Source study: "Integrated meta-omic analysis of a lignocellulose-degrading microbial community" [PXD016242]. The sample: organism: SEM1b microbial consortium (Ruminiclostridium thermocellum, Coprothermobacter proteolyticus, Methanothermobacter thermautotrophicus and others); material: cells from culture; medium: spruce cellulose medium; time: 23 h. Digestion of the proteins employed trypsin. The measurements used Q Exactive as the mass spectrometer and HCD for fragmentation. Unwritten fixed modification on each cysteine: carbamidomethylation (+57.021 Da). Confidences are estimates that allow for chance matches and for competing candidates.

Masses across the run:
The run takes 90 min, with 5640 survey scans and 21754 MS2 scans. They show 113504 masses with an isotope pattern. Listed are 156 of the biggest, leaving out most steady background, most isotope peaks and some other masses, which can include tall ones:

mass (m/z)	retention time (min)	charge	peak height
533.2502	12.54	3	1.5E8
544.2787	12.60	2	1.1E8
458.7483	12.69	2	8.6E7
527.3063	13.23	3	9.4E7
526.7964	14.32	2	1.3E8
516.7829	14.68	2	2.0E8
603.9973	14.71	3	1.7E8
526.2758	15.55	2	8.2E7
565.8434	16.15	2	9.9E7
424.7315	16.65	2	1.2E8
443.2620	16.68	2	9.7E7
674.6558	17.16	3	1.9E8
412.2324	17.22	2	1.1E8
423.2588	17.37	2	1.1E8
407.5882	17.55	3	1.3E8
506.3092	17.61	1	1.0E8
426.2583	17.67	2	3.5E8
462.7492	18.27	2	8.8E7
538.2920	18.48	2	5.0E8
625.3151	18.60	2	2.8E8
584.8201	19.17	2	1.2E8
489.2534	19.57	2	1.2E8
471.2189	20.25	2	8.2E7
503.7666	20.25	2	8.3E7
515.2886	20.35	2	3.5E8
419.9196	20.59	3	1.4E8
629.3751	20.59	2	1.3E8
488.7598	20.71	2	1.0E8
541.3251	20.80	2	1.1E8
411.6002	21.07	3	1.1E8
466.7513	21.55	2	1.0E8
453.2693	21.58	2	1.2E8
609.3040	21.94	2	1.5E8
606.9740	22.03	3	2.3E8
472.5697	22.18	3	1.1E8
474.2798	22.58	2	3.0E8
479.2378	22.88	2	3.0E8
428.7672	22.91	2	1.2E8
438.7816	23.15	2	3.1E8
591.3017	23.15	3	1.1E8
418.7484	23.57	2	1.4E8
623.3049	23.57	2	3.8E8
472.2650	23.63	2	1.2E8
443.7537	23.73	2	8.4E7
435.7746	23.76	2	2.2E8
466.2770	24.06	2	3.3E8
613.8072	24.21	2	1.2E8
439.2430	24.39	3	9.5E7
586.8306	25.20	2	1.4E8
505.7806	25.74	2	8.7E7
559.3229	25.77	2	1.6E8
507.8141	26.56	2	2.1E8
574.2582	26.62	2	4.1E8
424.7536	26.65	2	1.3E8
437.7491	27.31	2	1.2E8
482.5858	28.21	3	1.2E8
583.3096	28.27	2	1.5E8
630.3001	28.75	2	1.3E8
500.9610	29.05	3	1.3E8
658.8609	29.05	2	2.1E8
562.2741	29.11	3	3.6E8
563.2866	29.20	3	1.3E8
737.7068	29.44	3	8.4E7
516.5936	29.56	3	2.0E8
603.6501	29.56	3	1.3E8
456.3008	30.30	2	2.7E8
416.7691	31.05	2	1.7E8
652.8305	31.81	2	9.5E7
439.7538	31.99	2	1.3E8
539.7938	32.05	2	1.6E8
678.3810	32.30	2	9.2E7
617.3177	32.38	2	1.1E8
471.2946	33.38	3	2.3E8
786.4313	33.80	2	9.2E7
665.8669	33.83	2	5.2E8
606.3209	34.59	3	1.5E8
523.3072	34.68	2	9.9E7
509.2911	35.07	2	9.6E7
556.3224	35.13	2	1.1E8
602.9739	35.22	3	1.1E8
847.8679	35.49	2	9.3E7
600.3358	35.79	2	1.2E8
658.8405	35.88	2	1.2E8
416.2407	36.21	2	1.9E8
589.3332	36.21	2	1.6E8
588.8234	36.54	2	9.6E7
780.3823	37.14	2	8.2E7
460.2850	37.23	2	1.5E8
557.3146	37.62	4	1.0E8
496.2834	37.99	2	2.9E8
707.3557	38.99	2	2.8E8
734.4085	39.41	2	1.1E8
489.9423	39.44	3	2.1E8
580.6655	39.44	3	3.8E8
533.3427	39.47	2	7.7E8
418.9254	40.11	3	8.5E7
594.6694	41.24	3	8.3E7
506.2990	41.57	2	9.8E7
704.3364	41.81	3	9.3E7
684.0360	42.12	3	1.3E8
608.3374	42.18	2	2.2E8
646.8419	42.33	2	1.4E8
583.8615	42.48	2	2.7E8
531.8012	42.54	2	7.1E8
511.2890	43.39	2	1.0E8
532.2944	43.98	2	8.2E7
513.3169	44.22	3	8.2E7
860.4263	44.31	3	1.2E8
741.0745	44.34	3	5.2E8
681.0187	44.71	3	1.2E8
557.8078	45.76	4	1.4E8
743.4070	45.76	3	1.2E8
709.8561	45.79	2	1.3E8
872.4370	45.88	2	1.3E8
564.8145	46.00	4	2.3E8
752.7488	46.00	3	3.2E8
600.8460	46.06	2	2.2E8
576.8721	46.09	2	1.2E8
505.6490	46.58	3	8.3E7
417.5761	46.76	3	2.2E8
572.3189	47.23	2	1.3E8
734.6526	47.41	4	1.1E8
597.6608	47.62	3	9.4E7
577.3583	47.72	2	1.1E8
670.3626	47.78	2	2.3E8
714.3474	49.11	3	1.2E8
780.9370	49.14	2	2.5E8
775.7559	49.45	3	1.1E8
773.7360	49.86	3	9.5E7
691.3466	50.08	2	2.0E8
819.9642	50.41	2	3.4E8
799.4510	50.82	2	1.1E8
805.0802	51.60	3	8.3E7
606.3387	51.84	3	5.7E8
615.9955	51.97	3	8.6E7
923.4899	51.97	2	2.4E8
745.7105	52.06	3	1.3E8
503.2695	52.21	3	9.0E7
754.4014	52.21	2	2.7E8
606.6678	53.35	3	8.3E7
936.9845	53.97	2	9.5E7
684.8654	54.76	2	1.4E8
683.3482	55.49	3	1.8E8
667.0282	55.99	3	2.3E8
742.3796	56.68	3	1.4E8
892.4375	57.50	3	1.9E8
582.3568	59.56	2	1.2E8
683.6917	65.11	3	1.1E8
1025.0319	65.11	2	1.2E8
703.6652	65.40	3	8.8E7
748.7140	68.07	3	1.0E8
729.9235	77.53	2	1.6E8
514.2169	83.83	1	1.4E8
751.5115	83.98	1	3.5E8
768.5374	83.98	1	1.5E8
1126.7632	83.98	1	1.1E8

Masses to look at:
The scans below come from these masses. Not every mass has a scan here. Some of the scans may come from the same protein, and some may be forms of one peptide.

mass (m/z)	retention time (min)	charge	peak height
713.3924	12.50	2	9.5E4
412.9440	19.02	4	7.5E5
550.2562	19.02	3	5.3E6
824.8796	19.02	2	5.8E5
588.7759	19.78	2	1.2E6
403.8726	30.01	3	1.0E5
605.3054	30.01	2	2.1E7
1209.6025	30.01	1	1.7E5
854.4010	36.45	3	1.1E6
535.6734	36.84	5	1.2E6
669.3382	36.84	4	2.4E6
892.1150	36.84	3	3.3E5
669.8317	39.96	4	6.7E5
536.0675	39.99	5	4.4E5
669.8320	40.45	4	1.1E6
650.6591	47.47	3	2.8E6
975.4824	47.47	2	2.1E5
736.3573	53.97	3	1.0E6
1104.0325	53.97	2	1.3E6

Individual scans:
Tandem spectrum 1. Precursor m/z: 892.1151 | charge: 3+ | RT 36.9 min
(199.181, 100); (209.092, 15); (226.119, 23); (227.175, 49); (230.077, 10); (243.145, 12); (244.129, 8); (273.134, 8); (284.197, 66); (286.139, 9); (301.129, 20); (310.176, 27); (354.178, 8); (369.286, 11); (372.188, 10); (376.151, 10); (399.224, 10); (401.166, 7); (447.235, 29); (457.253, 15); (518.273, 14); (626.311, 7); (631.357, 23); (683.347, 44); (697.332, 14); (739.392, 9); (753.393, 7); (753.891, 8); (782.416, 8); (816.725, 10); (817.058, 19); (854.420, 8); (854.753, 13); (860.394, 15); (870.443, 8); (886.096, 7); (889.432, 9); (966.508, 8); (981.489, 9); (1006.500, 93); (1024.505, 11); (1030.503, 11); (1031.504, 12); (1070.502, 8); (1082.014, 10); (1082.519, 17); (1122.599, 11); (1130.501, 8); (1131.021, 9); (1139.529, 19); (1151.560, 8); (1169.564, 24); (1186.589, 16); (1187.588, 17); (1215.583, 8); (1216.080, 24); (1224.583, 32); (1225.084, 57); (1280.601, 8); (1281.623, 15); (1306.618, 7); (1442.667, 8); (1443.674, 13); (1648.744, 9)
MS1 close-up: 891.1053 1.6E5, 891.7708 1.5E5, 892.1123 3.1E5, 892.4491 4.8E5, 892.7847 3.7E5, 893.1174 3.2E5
Annotated peaks: a2 (199.181) | b2 (227.175) | int KN (243.145) | int HY-CO (273.134) | b3 (284.197) | int GLD (286.139) | int HY (301.129) | y2 (310.176) | int PYD (376.151) | int LGLD (399.224) | int GLDD (401.166) | y3 (447.235) | y4 (518.273) | y5 (631.357) | int PYDLAH (697.332) | b14++ (753.393) | b14++ M+1 (753.891) | y21+++ (816.725) | y21+++ M+1 (817.058) | y22+++ (854.420) | y22+++ M+1 (854.753) | y8 (1006.500) | y17++ (1024.505) | y18++ (1082.014) | y18++ M+1 (1082.519) | y19-NH3++ (1131.021) | y19++ (1139.529) | y9-H2O (1151.560) | y9 (1169.564) | y21-H2O++ (1215.583) | y21-NH3++ (1216.080) | y21++ (1224.583) | y21++ M+1 (1225.084) | y10 (1306.618) | y13 (1648.744)
Best match: ILGLDDSALKNNNHYPYDLAHYK
Confidence in the match: secure, 99%
Lower-ranked matches: none in contention
Source protein: DUF1911 domain-containing protein (Cthe_2826, A3DJ96, Acetivibrio thermocellus)

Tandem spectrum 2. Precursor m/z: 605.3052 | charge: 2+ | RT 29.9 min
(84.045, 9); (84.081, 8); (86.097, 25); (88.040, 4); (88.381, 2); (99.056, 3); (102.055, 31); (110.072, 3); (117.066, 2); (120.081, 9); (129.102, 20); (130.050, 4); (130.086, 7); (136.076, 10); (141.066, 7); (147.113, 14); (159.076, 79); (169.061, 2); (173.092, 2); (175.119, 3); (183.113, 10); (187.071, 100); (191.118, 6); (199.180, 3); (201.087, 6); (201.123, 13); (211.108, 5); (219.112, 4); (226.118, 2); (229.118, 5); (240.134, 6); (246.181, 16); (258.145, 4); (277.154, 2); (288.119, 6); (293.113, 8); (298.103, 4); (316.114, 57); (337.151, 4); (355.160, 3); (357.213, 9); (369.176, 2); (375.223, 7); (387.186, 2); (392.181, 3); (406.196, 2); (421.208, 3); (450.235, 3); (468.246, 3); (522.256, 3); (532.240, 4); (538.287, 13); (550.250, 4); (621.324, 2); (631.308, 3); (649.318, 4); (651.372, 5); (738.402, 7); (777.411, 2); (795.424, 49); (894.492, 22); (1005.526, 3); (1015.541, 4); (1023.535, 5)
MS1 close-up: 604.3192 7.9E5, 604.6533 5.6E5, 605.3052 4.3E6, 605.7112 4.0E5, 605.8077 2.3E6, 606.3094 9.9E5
Annotated peaks: imm E-H2O (84.045) | imm K-NH3 (84.081) | imm L/I (86.097) | a1 (88.040) | imm E (102.055) | y1-H2O (129.102) | y1-NH3 (130.086) | imm Y (136.076) | y1 (147.113) | a2 (159.076) | b2-H2O (169.061) | int AE-CO (173.092) | int SL-H2O (183.113) | b2 (187.071) | int AE (201.087) | int SL (201.123) | int EV-H2O (211.108) | int EV (229.118) | int GSL-H2O (240.134) | y2 (246.181) | int GSL (258.145) | int LY (277.154) | a3 (288.119) | int YE (293.113) | b3-H2O (298.103) | b3 (316.114) | y3-H2O (357.213) | y3 (375.223) | int YEV (392.181) | int LYE (406.196) | int GSLY (421.208) | y4 (538.287) | y5 (651.372) | y6 (738.402) | y7-H2O (777.411) | y7 (795.424) | y8 (894.492) | y9-H2O (1005.526) | y9 (1023.535)
Best match: DAEVGSLYEVK
Confidence in the match: secure, 99%
Lower-ranked matches: none in contention
Source protein: DUF1911 domain-containing protein (Cthe_2826, A3DJ96, Acetivibrio thermocellus)

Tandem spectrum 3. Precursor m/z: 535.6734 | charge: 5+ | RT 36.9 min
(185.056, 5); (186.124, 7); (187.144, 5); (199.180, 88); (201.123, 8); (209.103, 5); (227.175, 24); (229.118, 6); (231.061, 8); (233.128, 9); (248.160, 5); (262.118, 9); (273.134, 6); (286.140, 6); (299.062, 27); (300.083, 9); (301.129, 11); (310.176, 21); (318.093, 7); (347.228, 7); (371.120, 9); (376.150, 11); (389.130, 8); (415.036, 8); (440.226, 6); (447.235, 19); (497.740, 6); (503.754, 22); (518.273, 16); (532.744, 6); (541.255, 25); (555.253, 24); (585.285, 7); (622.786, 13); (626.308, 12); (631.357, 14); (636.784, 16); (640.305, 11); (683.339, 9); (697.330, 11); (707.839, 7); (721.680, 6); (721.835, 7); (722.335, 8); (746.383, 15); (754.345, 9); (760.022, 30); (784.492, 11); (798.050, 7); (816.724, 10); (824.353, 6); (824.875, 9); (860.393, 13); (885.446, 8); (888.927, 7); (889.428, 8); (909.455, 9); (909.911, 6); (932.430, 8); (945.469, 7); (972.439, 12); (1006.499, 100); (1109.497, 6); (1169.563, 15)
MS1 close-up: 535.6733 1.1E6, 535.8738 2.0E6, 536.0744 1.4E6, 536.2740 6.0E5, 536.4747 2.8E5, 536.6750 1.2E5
Same neutral mass as scan 1, in a different charge state and at about the same time. The peaks in common include scan 1's b2, y2, y3, y4, y5, y8, y9 and y21+++.
Annotated peaks: a2 (199.180) | int LD-CO (201.123) | int AH (209.103) | b2 (227.175) | int LD (229.118) | int DD (231.061) | int HY-CO (273.134) | int GLD (286.140) | int DDS-H2O (300.083) | int HY (301.129) | y2 (310.176) | int DDS (318.093) | int PYD (376.150) | int DDSA (389.130) | y3 (447.235) | y8++ (503.754) | y4 (518.273) | y9++ (585.285) | y5 (631.357) | y17+++ (683.339) | int PYDLAH (697.330) | y18+++ (721.680) | y6 (746.383) | y19+++ (760.022) | y21+++ (816.724) | y13++ (824.875) | y14++ (888.927) | y14++ M+1 (889.428) | y7 (909.455) | y15++ (945.469) | y8 (1006.499) | y9 (1169.563)
Best match: ILGLDDSALKNNNHYPYDLAHYK
Confidence in the match: secure, 99%
Lower-ranked matches: none in contention
Source protein: DUF1911 domain-containing protein (Cthe_2826, A3DJ96, Acetivibrio thermocellus)

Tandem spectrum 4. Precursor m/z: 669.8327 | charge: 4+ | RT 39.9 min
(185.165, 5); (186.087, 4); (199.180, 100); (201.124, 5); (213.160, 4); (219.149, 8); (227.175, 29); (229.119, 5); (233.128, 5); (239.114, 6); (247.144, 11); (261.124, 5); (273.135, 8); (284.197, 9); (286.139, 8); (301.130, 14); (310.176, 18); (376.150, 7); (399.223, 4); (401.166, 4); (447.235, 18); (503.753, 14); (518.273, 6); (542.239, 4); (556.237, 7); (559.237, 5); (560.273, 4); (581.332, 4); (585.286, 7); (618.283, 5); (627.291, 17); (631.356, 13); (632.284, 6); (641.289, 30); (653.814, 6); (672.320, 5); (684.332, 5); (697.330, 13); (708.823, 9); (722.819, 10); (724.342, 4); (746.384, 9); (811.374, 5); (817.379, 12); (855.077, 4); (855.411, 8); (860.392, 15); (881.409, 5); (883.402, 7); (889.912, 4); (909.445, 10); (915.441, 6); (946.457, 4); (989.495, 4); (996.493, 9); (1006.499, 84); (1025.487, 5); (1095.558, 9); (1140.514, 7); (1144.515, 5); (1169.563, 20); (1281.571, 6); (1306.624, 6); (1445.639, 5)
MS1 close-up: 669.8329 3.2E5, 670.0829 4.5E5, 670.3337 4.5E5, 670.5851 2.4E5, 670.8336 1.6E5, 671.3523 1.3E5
Annotated peaks: a2 (199.180) | int LD-CO (201.124) | b2 (227.175) | int LD (229.119) | int YP-CO (233.128) | int YP (261.124) | int HY-CO (273.135) | b3 (284.197) | int GLD (286.139) | int HY (301.130) | y2 (310.176) | int PYD (376.150) | int LGLD (399.223) | int GLDD (401.166) | y3 (447.235) | y8++ (503.753) | y4 (518.273) | int PYDLA (560.273) | y9++ (585.286) | y5 (631.356) | y10++ (653.814) | int PYDLAH (697.330) | y6 (746.384) | y21+++ (817.379) | y22+++ (855.077) | y22+++ M+1 (855.411) | y14++ (889.912) | y7 (909.445) | y15++ (946.457) | y8 (1006.499) | y17++ (1025.487) | y19++ (1140.514) | y9 (1169.563) | y10 (1306.624)
Best match: ILGLDDSALKN[Deamidated]NN[Deamidated]HYPYDLAHYK
Confidence in the match: outside chance, 35%
Lower-ranked matches: ILGLDDSALKN[Deamidated]N[Deamidated]NHYPYDLAHYK (outside chance, 30%); ILGLDDSALKNN[Deamidated]N[Deamidated]HYPYDLAHYK (outside chance, 30%)
Source protein: DUF1911 domain-containing protein (Cthe_2826, A3DJ96, Acetivibrio thermocellus)

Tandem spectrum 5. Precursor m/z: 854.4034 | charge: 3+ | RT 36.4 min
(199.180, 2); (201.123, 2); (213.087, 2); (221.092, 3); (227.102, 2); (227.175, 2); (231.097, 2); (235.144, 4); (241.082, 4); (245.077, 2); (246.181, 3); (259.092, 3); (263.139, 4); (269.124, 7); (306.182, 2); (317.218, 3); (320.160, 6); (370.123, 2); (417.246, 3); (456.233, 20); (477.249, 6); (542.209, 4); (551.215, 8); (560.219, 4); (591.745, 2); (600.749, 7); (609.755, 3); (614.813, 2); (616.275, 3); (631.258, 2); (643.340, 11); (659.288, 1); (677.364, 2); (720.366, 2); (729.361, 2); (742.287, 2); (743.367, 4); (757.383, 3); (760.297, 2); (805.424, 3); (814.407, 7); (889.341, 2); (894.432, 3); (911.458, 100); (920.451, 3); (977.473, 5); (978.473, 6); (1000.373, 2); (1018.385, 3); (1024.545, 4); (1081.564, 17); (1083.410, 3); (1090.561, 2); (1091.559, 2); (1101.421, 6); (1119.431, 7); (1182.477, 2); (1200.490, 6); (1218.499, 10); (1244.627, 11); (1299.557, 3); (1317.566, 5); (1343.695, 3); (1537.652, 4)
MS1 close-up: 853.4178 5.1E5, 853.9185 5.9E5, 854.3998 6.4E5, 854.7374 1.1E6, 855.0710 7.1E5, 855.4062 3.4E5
Annotated peaks: int TV (201.123) | int YG (221.092) | int PE (227.102) | a2 (231.097) | int VY-CO (235.144) | b2-H2O (241.082) | int ED (245.077) | b2 (259.092) | int VY (263.139) | int PGN (269.124) | int VYG (320.160) | b3-H2O (370.123) | y3 (417.246) | y8++ (456.233) | b9-H2O++ (551.215) | b9++ (560.219) | b10-H2O++ (600.749) | b10++ (609.755) | b5 (631.258) | y5 (643.340) | b11++ (659.288) | b6-H2O (742.287) | y6 (757.383) | b6 (760.297) | y7 (814.407) | b7 (889.341) | y8-NH3 (894.432) | y8 (911.458) | b8-H2O (1000.373) | b8 (1018.385) | y9 (1024.545) | y10 (1081.564) | b9-H2O (1101.421) | b9 (1119.431) | b10-H2O (1200.490) | b10 (1218.499) | y11 (1244.627) | b11-H2O (1299.557) | b11 (1317.566) | y12 (1343.695) | b13 (1537.652)
Best match: EEEDKEEETVVYGIPGNPELER
Confidence in the match: secure, 99%
Lower-ranked matches: none in contention
Source protein: DUF1911 domain-containing protein (Cthe_2826, A3DJ96, Acetivibrio thermocellus)

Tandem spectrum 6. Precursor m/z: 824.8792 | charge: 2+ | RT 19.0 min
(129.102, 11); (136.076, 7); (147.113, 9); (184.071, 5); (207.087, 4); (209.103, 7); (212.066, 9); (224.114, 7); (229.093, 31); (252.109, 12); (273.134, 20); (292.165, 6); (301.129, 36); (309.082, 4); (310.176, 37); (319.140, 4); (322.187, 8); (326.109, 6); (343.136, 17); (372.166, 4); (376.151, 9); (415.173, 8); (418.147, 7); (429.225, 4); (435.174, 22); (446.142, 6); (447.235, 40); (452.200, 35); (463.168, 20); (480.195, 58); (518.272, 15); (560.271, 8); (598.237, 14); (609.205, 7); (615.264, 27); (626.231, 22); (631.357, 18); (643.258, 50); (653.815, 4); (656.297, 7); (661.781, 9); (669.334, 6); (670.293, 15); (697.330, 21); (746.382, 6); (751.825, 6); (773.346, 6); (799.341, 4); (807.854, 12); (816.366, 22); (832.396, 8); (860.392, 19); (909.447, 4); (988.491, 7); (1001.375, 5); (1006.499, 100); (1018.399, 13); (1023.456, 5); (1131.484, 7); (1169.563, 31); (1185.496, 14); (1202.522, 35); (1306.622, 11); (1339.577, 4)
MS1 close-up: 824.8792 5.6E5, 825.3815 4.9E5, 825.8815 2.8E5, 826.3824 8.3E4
Against scan 1, this peptide measures about 1025.58 Da lighter. Recurring here: that scan's y2, y3, y4, y5, y8, y9 and y10.
Annotated peaks: y1-H2O (129.102) | imm Y (136.076) | y1 (147.113) | int AH (209.103) | b2-NH3 (212.066) | int NH-CO (224.114) | b2 (229.093) | int NH (252.109) | int HY-CO (273.134) | y2-H2O (292.165) | int HY (301.129) | y2 (310.176) | int LAH (322.187) | b3-NH3 (326.109) | b3 (343.136) | int AHY (372.166) | int PYD (376.151) | int NHY (415.173) | y3-H2O (429.225) | y3 (447.235) | a4 (452.200) | b4-NH3 (463.168) | b4 (480.195) | y4 (518.272) | int PYDLA (560.271) | a5 (615.264) | b5-NH3 (626.231) | y5 (631.357) | b5 (643.258) | y10++ (653.815) | b11-NH3++ (661.781) | b11++ (670.293) | int PYDLAH (697.330) | y6 (746.382) | b12++ (751.825) | p-NH3++ (816.366) | y7 (909.447) | y8-H2O (988.491) | b8-NH3 (1001.375) | y8 (1006.499) | b8 (1018.399) | b9 (1131.484) | y9 (1169.563) | b10-NH3 (1185.496) | b10 (1202.522) | y10 (1306.622) | b11 (1339.577)
Best match: NNNHYPYDLAHYK
Confidence in the match: secure, 99%
Lower-ranked matches: none in contention
Source protein: DUF1911 domain-containing protein (Cthe_2826, A3DJ96, Acetivibrio thermocellus)

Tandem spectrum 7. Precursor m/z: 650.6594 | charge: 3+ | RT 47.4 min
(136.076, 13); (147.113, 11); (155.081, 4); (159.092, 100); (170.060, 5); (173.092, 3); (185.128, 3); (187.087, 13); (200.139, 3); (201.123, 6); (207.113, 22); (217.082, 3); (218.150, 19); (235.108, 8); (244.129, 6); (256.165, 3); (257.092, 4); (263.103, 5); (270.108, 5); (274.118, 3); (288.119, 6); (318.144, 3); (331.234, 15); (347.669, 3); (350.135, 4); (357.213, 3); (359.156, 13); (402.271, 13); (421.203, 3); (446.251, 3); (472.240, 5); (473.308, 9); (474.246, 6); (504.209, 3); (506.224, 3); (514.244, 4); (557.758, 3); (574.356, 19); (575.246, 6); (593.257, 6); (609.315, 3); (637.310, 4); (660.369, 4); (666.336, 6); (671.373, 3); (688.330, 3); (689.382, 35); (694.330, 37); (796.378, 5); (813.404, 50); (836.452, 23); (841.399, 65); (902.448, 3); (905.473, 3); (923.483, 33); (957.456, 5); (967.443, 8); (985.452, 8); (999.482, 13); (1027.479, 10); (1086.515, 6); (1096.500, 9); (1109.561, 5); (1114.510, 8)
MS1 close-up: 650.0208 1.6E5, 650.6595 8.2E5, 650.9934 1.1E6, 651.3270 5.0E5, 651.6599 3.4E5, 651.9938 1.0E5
Annotated peaks: imm Y (136.076) | y1 (147.113) | int PG (155.081) | imm W (159.092) | int TA (173.092) | int AL (185.128) | y2-H2O (200.139) | y2-NH3 (201.123) | int SF-CO (207.113) | int DT (217.082) | y2 (218.150) | int SF (235.108) | int TAA (244.129) | int AAL (256.165) | int FD (263.103) | int DTA-H2O (270.108) | int WS (274.118) | int DTA (288.119) | int PGY (318.144) | y3 (331.234) | b6++ (347.669) | int SFD (350.135) | int TAAL (357.213) | int DTAA (359.156) | y4 (402.271) | b7++ (421.203) | a4 (446.251) | y5 (473.308) | b4 (474.246) | b8++ (514.244) | b9++ (557.758) | y6 (574.356) | a5 (609.315) | b5 (637.310) | a6 (666.336) | y7-H2O (671.373) | y7 (689.382) | b6 (694.330) | a7 (813.404) | y8 (836.452) | b7 (841.399) | y9-H2O (905.473) | y9 (923.483) | a8 (999.482) | b8 (1027.479) | a9 (1086.515) | b9-H2O (1096.500) | y10 (1109.561) | b9 (1114.510)
Best match: RPGYYGFWSFDTAALAK
Confidence in the match: secure, 99%
Lower-ranked matches: none in contention
Source protein: DUF1911 domain-containing protein (Cthe_2826, A3DJ96, Acetivibrio thermocellus)

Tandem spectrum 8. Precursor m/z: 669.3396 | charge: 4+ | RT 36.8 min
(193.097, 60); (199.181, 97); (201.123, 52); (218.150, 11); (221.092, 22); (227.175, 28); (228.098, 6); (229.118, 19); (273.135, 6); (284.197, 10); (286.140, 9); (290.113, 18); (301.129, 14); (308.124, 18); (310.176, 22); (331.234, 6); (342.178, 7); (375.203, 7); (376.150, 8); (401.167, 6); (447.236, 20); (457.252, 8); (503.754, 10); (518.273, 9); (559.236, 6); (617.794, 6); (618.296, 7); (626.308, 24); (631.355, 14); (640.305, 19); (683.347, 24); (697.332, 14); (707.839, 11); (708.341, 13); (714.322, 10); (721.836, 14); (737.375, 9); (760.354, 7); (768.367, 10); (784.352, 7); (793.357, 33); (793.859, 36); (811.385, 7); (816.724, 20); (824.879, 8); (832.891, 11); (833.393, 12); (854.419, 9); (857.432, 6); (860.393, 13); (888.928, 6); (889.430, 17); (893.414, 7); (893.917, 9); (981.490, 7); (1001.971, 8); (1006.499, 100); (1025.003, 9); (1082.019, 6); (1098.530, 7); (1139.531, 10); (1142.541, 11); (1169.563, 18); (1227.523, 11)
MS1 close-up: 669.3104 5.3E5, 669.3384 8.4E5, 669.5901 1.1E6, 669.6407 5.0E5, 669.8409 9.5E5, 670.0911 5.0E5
The same neutral mass as scan 3, at another charge and at about the same time. The peaks in common include scan 3's y4, y5, y8, y8++, y9, y13++, y14++ and y21+++.
Annotated peaks: a2 (199.181) | b2 (227.175) | b3 (284.197) | int GLD (286.140) | y2 (310.176) | int PYD (376.150) | int GLDD (401.167) | y3 (447.236) | y8++ (503.754) | y4 (518.273) | y5 (631.355) | int PYDLAH (697.332) | y21+++ (816.724) | y13++ (824.879) | y22+++ (854.419) | y14++ (888.928) | y8 (1006.499) | y18++ (1082.019) | y19++ (1139.531) | y9 (1169.563)
Best match: ILGLDDSALKNNNHYPYDLAHYK
Confidence in the match: secure, 99%
Lower-ranked matches: none in contention
Source protein: DUF1911 domain-containing protein (Cthe_2826, A3DJ96, Acetivibrio thermocellus)

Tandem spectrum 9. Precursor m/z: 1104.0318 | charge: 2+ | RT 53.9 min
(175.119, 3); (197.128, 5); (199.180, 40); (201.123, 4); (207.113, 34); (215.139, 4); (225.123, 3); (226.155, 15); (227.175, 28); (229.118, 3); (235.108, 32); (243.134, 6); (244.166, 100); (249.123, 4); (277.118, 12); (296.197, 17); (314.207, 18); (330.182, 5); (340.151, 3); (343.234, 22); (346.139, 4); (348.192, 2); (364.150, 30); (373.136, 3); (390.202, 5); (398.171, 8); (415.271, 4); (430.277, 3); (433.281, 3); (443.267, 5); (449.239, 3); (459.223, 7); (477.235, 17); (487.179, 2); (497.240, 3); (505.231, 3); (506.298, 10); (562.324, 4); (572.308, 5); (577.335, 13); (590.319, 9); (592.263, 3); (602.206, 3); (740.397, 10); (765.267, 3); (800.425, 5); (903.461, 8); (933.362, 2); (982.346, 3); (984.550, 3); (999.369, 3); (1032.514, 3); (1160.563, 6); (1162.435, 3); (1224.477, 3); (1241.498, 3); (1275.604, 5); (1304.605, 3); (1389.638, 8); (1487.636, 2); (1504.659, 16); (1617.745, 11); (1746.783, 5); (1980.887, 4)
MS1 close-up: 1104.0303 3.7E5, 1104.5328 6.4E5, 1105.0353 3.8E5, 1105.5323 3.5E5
Annotated peaks: int VP (197.128) | a2 (199.180) | int IS (201.123) | int SF-CO (207.113) | int EL-CO (215.139) | int EL-H2O (225.123) | y2-H2O (226.155) | b2 (227.175) | int LD (229.118) | int SF (235.108) | int EL (243.134) | y2 (244.166) | int FE-CO (249.123) | int FE (277.118) | b3-H2O (296.197) | b3 (314.207) | int ISF-H2O (330.182) | y3 (343.234) | int SFE-H2O (346.139) | int ISF (348.192) | int SFE (364.150) | int DQQ[Deamidated] (373.136) | int FEL (390.202) | int YYA (398.171) | b4-H2O (443.267) | int ISFE (477.235) | int NDQQ[Deamidated] (487.179) | int YAYV (497.240) | int FELD (505.231) | y4 (506.298) | a5 (562.324) | b5-H2O (572.308) | y5 (577.335) | b5 (590.319) | y6 (740.397) | b7-H2O (800.425) | y7 (903.461) | y9 (1160.563) | b11 (1304.605) | y11 (1389.638) | y12-NH3 (1487.636) | y12 (1504.659) | y13 (1617.745) | y14 (1746.783) | y16 (1980.887)
Best match: LISFELDNDQQ[Deamidated]YYAYVPK
Confidence in the match: probable, 85%
Lower-ranked matches: LISFELDNDQ[Deamidated]QYYAYVPK (outside chance, 15%)
Source protein: DUF1911 domain-containing protein (Cthe_2826, A3DJ96, Acetivibrio thermocellus)

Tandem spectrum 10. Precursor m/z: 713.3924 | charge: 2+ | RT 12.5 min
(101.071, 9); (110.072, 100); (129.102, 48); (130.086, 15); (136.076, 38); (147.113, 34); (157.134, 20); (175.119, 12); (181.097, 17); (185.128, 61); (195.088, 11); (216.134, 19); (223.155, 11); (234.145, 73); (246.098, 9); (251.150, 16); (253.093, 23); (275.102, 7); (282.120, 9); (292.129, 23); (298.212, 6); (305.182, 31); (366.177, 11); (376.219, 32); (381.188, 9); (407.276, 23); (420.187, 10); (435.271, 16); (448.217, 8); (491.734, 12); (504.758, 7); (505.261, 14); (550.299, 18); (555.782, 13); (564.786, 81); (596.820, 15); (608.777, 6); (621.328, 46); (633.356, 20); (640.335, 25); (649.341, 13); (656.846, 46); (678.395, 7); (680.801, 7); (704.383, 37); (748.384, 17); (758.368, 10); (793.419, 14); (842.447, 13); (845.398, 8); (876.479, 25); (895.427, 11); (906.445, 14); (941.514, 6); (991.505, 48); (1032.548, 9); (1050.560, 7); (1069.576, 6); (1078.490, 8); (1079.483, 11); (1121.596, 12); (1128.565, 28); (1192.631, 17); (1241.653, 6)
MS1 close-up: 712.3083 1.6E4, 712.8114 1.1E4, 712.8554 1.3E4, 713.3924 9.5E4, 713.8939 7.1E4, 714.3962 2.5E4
Annotated peaks: imm H (110.072) | y1-H2O (129.102) | y1-NH3 (130.086) | y1 (147.113) | a2 (157.134) | b2 (185.128) | y2-H2O (216.134) | int LH-CO (223.155) | y2 (234.145) | int LH (251.150) | int HD (253.093) | b3 (298.212) | y3 (305.182) | int LHD (366.177) | y4 (376.219) | int HDK (381.188) | a4 (407.276) | b4 (435.271) | y5 (505.261) | b5 (550.299) | y10-H2O++ (555.782) | y10++ (564.786) | b11++ (596.820) | y11++ (621.328) | y6 (633.356) | b12++ (640.335) | y12++ (656.846) | b6 (678.395) | p-H2O++ (704.383) | y7 (748.384) | b7 (793.419) | y8 (876.479) | y9 (991.505) | b9-H2O (1032.548) | b9 (1050.560) | b10 (1121.596) | y10 (1128.565) | b11 (1192.631) | y11 (1241.653)
Best match: IALHDKDKEAASK
Confidence in the match: secure, 99%
Lower-ranked matches: none in contention
Source protein: DUF1911 domain-containing protein (Cthe_2826, A3DJ96, Acetivibrio thermocellus)

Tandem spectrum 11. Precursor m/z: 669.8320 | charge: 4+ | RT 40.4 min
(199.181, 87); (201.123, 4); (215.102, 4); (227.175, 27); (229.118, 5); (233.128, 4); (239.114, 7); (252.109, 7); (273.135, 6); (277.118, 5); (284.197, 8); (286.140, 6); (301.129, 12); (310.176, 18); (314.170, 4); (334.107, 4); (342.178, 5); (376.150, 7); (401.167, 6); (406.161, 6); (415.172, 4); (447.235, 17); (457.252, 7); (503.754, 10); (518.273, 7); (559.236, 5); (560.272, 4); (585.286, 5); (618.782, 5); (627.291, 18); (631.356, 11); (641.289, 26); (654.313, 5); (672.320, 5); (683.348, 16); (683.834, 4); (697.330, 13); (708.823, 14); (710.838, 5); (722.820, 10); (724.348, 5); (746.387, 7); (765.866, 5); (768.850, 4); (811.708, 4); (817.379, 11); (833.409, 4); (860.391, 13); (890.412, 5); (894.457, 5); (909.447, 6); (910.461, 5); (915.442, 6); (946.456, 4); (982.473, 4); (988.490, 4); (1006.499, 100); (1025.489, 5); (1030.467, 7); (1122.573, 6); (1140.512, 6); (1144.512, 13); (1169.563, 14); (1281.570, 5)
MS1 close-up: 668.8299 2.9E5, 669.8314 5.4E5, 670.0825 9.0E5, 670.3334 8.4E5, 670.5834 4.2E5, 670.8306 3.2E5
Relative to scan 3, this peptide measures about 1.97 Da heavier. The peaks in common include that scan's y4, y5, y6, y7, y8, y8++, y9 and y9++. Shifted by that mass, divided by the ion's charge: scan 3's y15++ to 946.456, y21+++ to 817.379.
Annotated peaks: a2 (199.181) | int LD-CO (201.123) | b2 (227.175) | int LD (229.118) | int NH (252.109) | int HY-CO (273.135) | b3 (284.197) | int GLD (286.140) | int HY (301.129) | y2 (310.176) | int PYD (376.150) | int GLDD (401.167) | int NHY (415.172) | y3 (447.235) | y8++ (503.754) | y4 (518.273) | int PYDLA (560.272) | y9++ (585.286) | y5 (631.356) | int PYDLAH (697.330) | y11++ (710.838) | y6 (746.387) | y21+++ (817.379) | y7 (909.447) | y15++ (946.456) | y8-H2O (988.490) | y8 (1006.499) | y17++ (1025.489) | y19++ (1140.512) | y9 (1169.563)
Best match: ILGLDDSALKN[Deamidated]N[Deamidated]NHYPYDLAHYK
Confidence in the match: favoured, 70%
Lower-ranked matches: ILGLDDSALKNN[Deamidated]N[Deamidated]HYPYDLAHYK (outside chance, 15%); ILGLDDSALKN[Deamidated]NN[Deamidated]HYPYDLAHYK (outside chance, 10%)
Source protein: DUF1911 domain-containing protein (Cthe_2826, A3DJ96, Acetivibrio thermocellus)

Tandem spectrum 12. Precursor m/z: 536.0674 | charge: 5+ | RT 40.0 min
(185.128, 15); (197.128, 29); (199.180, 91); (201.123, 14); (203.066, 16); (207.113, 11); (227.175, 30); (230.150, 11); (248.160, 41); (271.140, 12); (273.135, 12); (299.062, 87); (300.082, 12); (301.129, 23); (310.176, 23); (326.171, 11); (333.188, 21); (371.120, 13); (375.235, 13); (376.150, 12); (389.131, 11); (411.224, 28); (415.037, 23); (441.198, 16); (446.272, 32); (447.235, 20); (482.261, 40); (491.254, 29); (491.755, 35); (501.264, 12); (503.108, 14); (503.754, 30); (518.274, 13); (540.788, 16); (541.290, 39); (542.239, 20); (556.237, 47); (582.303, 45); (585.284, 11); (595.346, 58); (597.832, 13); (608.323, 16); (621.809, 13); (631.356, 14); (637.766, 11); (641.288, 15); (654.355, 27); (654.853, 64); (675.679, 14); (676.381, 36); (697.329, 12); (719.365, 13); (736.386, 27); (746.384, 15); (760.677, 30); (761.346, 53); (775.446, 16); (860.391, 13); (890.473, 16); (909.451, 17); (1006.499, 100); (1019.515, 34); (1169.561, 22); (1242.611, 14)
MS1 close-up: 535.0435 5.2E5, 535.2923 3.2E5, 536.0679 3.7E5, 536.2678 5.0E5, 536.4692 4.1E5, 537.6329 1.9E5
Annotated peaks: a2 (199.180) | b2 (227.175) | y2 (310.176) | int PYD (376.150) | int DDSA (389.131) | y3 (447.235) | y8++ (503.754) | y4 (518.274) | y9++ (585.284) | y5 (631.356) | int PYDLAH (697.329) | y6 (746.384) | y19+++ (760.677) | y7 (909.451) | y8 (1006.499) | y9 (1169.561)
Best match: ILGLDDSALKNN[Deamidated]N[Deamidated]HYPYDLAHYK
Confidence in the match: outside chance, 20%
Lower-ranked matches: ILGLDDSALKN[Deamidated]NN[Deamidated]HYPYDLAHYK (outside chance, 15%); ILGLDDSALKN[Deamidated]N[Deamidated]NHYPYDLAHYK (outside chance, 15%); ILGLDDSALKDNNHYPYDLAHYK via the M+1 peak (outside chance, 15%)
Source protein: DUF1911 domain-containing protein (Cthe_2826, A3DJ96, Acetivibrio thermocellus), if the peptide is right

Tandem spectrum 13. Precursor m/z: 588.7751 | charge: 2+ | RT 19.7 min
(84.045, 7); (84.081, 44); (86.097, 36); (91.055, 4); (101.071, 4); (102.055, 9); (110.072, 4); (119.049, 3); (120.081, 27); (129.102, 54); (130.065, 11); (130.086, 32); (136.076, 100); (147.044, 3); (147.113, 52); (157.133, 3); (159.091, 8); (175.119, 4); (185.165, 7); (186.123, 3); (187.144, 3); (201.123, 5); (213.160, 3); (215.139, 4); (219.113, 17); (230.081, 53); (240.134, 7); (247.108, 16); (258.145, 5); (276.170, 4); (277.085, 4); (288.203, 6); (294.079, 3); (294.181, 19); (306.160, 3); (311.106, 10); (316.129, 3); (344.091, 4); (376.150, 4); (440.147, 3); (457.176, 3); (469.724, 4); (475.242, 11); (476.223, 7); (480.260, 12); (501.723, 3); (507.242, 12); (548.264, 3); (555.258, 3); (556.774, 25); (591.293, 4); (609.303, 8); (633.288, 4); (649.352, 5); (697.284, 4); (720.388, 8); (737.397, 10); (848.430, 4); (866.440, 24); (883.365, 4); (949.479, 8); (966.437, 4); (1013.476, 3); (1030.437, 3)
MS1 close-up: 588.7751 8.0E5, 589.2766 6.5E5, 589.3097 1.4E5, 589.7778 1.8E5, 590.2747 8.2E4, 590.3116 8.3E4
Annotated peaks: imm E-H2O (84.045) | imm K-NH3 (84.081) | imm E (102.055) | imm F (120.081) | y1-H2O (129.102) | y1-NH3 (130.086) | imm Y (136.076) | y1 (147.113) | imm W (159.091) | int EK-H2O (240.134) | b2-CH4SO (247.108) | int EK (258.145) | y2-H2O (276.170) | int M[Oxidation]E (277.085) | y2 (294.181) | b2 (311.106) | int EW (316.129) | b3-CH4SO (376.150) | b3 (440.147) | y7-CH4SO++ (475.242) | y3 (480.260) | y7++ (507.242) | p-CH4SO++ (556.774) | y4-H2O (591.293) | y4 (609.303) | b5-CH4SO (633.288) | b5 (697.284) | y5 (737.397) | y6-H2O (848.430) | y6 (866.440) | b6 (883.365) | y7-CH4SO (949.479) | b7-CH4SO (966.437) | y7 (1013.476) | b7 (1030.437)
Best match: YM[Oxidation]EKEWFK
Confidence in the match: secure, 99%
Lower-ranked matches: none in contention
Source protein: DUF1911 domain-containing protein (Cthe_2826, A3DJ96, Acetivibrio thermocellus)

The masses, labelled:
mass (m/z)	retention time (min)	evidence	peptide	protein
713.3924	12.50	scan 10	IALHDKDKEAASK	DUF1911 domain-containing protein (A3DJ96)
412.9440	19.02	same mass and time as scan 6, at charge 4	NNNHYPYDLAHYK	DUF1911 domain-containing protein (A3DJ96)
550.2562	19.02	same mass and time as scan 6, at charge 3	NNNHYPYDLAHYK	DUF1911 domain-containing protein (A3DJ96)
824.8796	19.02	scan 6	NNNHYPYDLAHYK	DUF1911 domain-containing protein (A3DJ96)
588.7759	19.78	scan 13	YM[Oxidation]EKEWFK	DUF1911 domain-containing protein (A3DJ96)
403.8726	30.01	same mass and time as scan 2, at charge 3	DAEVGSLYEVK	DUF1911 domain-containing protein (A3DJ96)
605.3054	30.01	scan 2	DAEVGSLYEVK	DUF1911 domain-containing protein (A3DJ96)
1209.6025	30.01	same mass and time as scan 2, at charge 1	DAEVGSLYEVK	DUF1911 domain-containing protein (A3DJ96)
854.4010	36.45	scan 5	EEEDKEEETVVYGIPGNPELER	DUF1911 domain-containing protein (A3DJ96)
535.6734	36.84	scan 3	ILGLDDSALKNNNHYPYDLAHYK	DUF1911 domain-containing protein (A3DJ96)
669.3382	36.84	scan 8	ILGLDDSALKNNNHYPYDLAHYK	DUF1911 domain-containing protein (A3DJ96)
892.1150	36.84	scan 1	ILGLDDSALKNNNHYPYDLAHYK	DUF1911 domain-containing protein (A3DJ96)
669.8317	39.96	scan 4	ILGLDDSALKN[Deamidated]NN[Deamidated]HYPYDLAHYK (site uncertain)	DUF1911 domain-containing protein (A3DJ96)
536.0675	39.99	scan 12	ILGLDDSALKNN[Deamidated]N[Deamidated]HYPYDLAHYK (only a guess)	DUF1911 domain-containing protein (A3DJ96), if the peptide is right
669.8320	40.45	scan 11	ILGLDDSALKN[Deamidated]N[Deamidated]NHYPYDLAHYK (site uncertain)	DUF1911 domain-containing protein (A3DJ96)
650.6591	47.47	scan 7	RPGYYGFWSFDTAALAK	DUF1911 domain-containing protein (A3DJ96)
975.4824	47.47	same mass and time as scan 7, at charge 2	RPGYYGFWSFDTAALAK	DUF1911 domain-containing protein (A3DJ96)
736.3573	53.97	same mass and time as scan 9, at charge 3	LISFELDNDQQ[Deamidated]YYAYVPK (site uncertain)	DUF1911 domain-containing protein (A3DJ96)
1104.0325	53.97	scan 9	LISFELDNDQQ[Deamidated]YYAYVPK (site uncertain)	DUF1911 domain-containing protein (A3DJ96)

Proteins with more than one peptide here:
- Scans 1, 2, 3, 4, 5, 6, 7, 8, 9, 10, 11 and 13: 8 peptides of DUF1911 domain-containing protein (Cthe_2826, A3DJ96, Acetivibrio thermocellus). These scans cover residues 170-182, 187-194, 207-246, 261-282 and 374-402 of its 412 residues. Scan 12 may belong here too.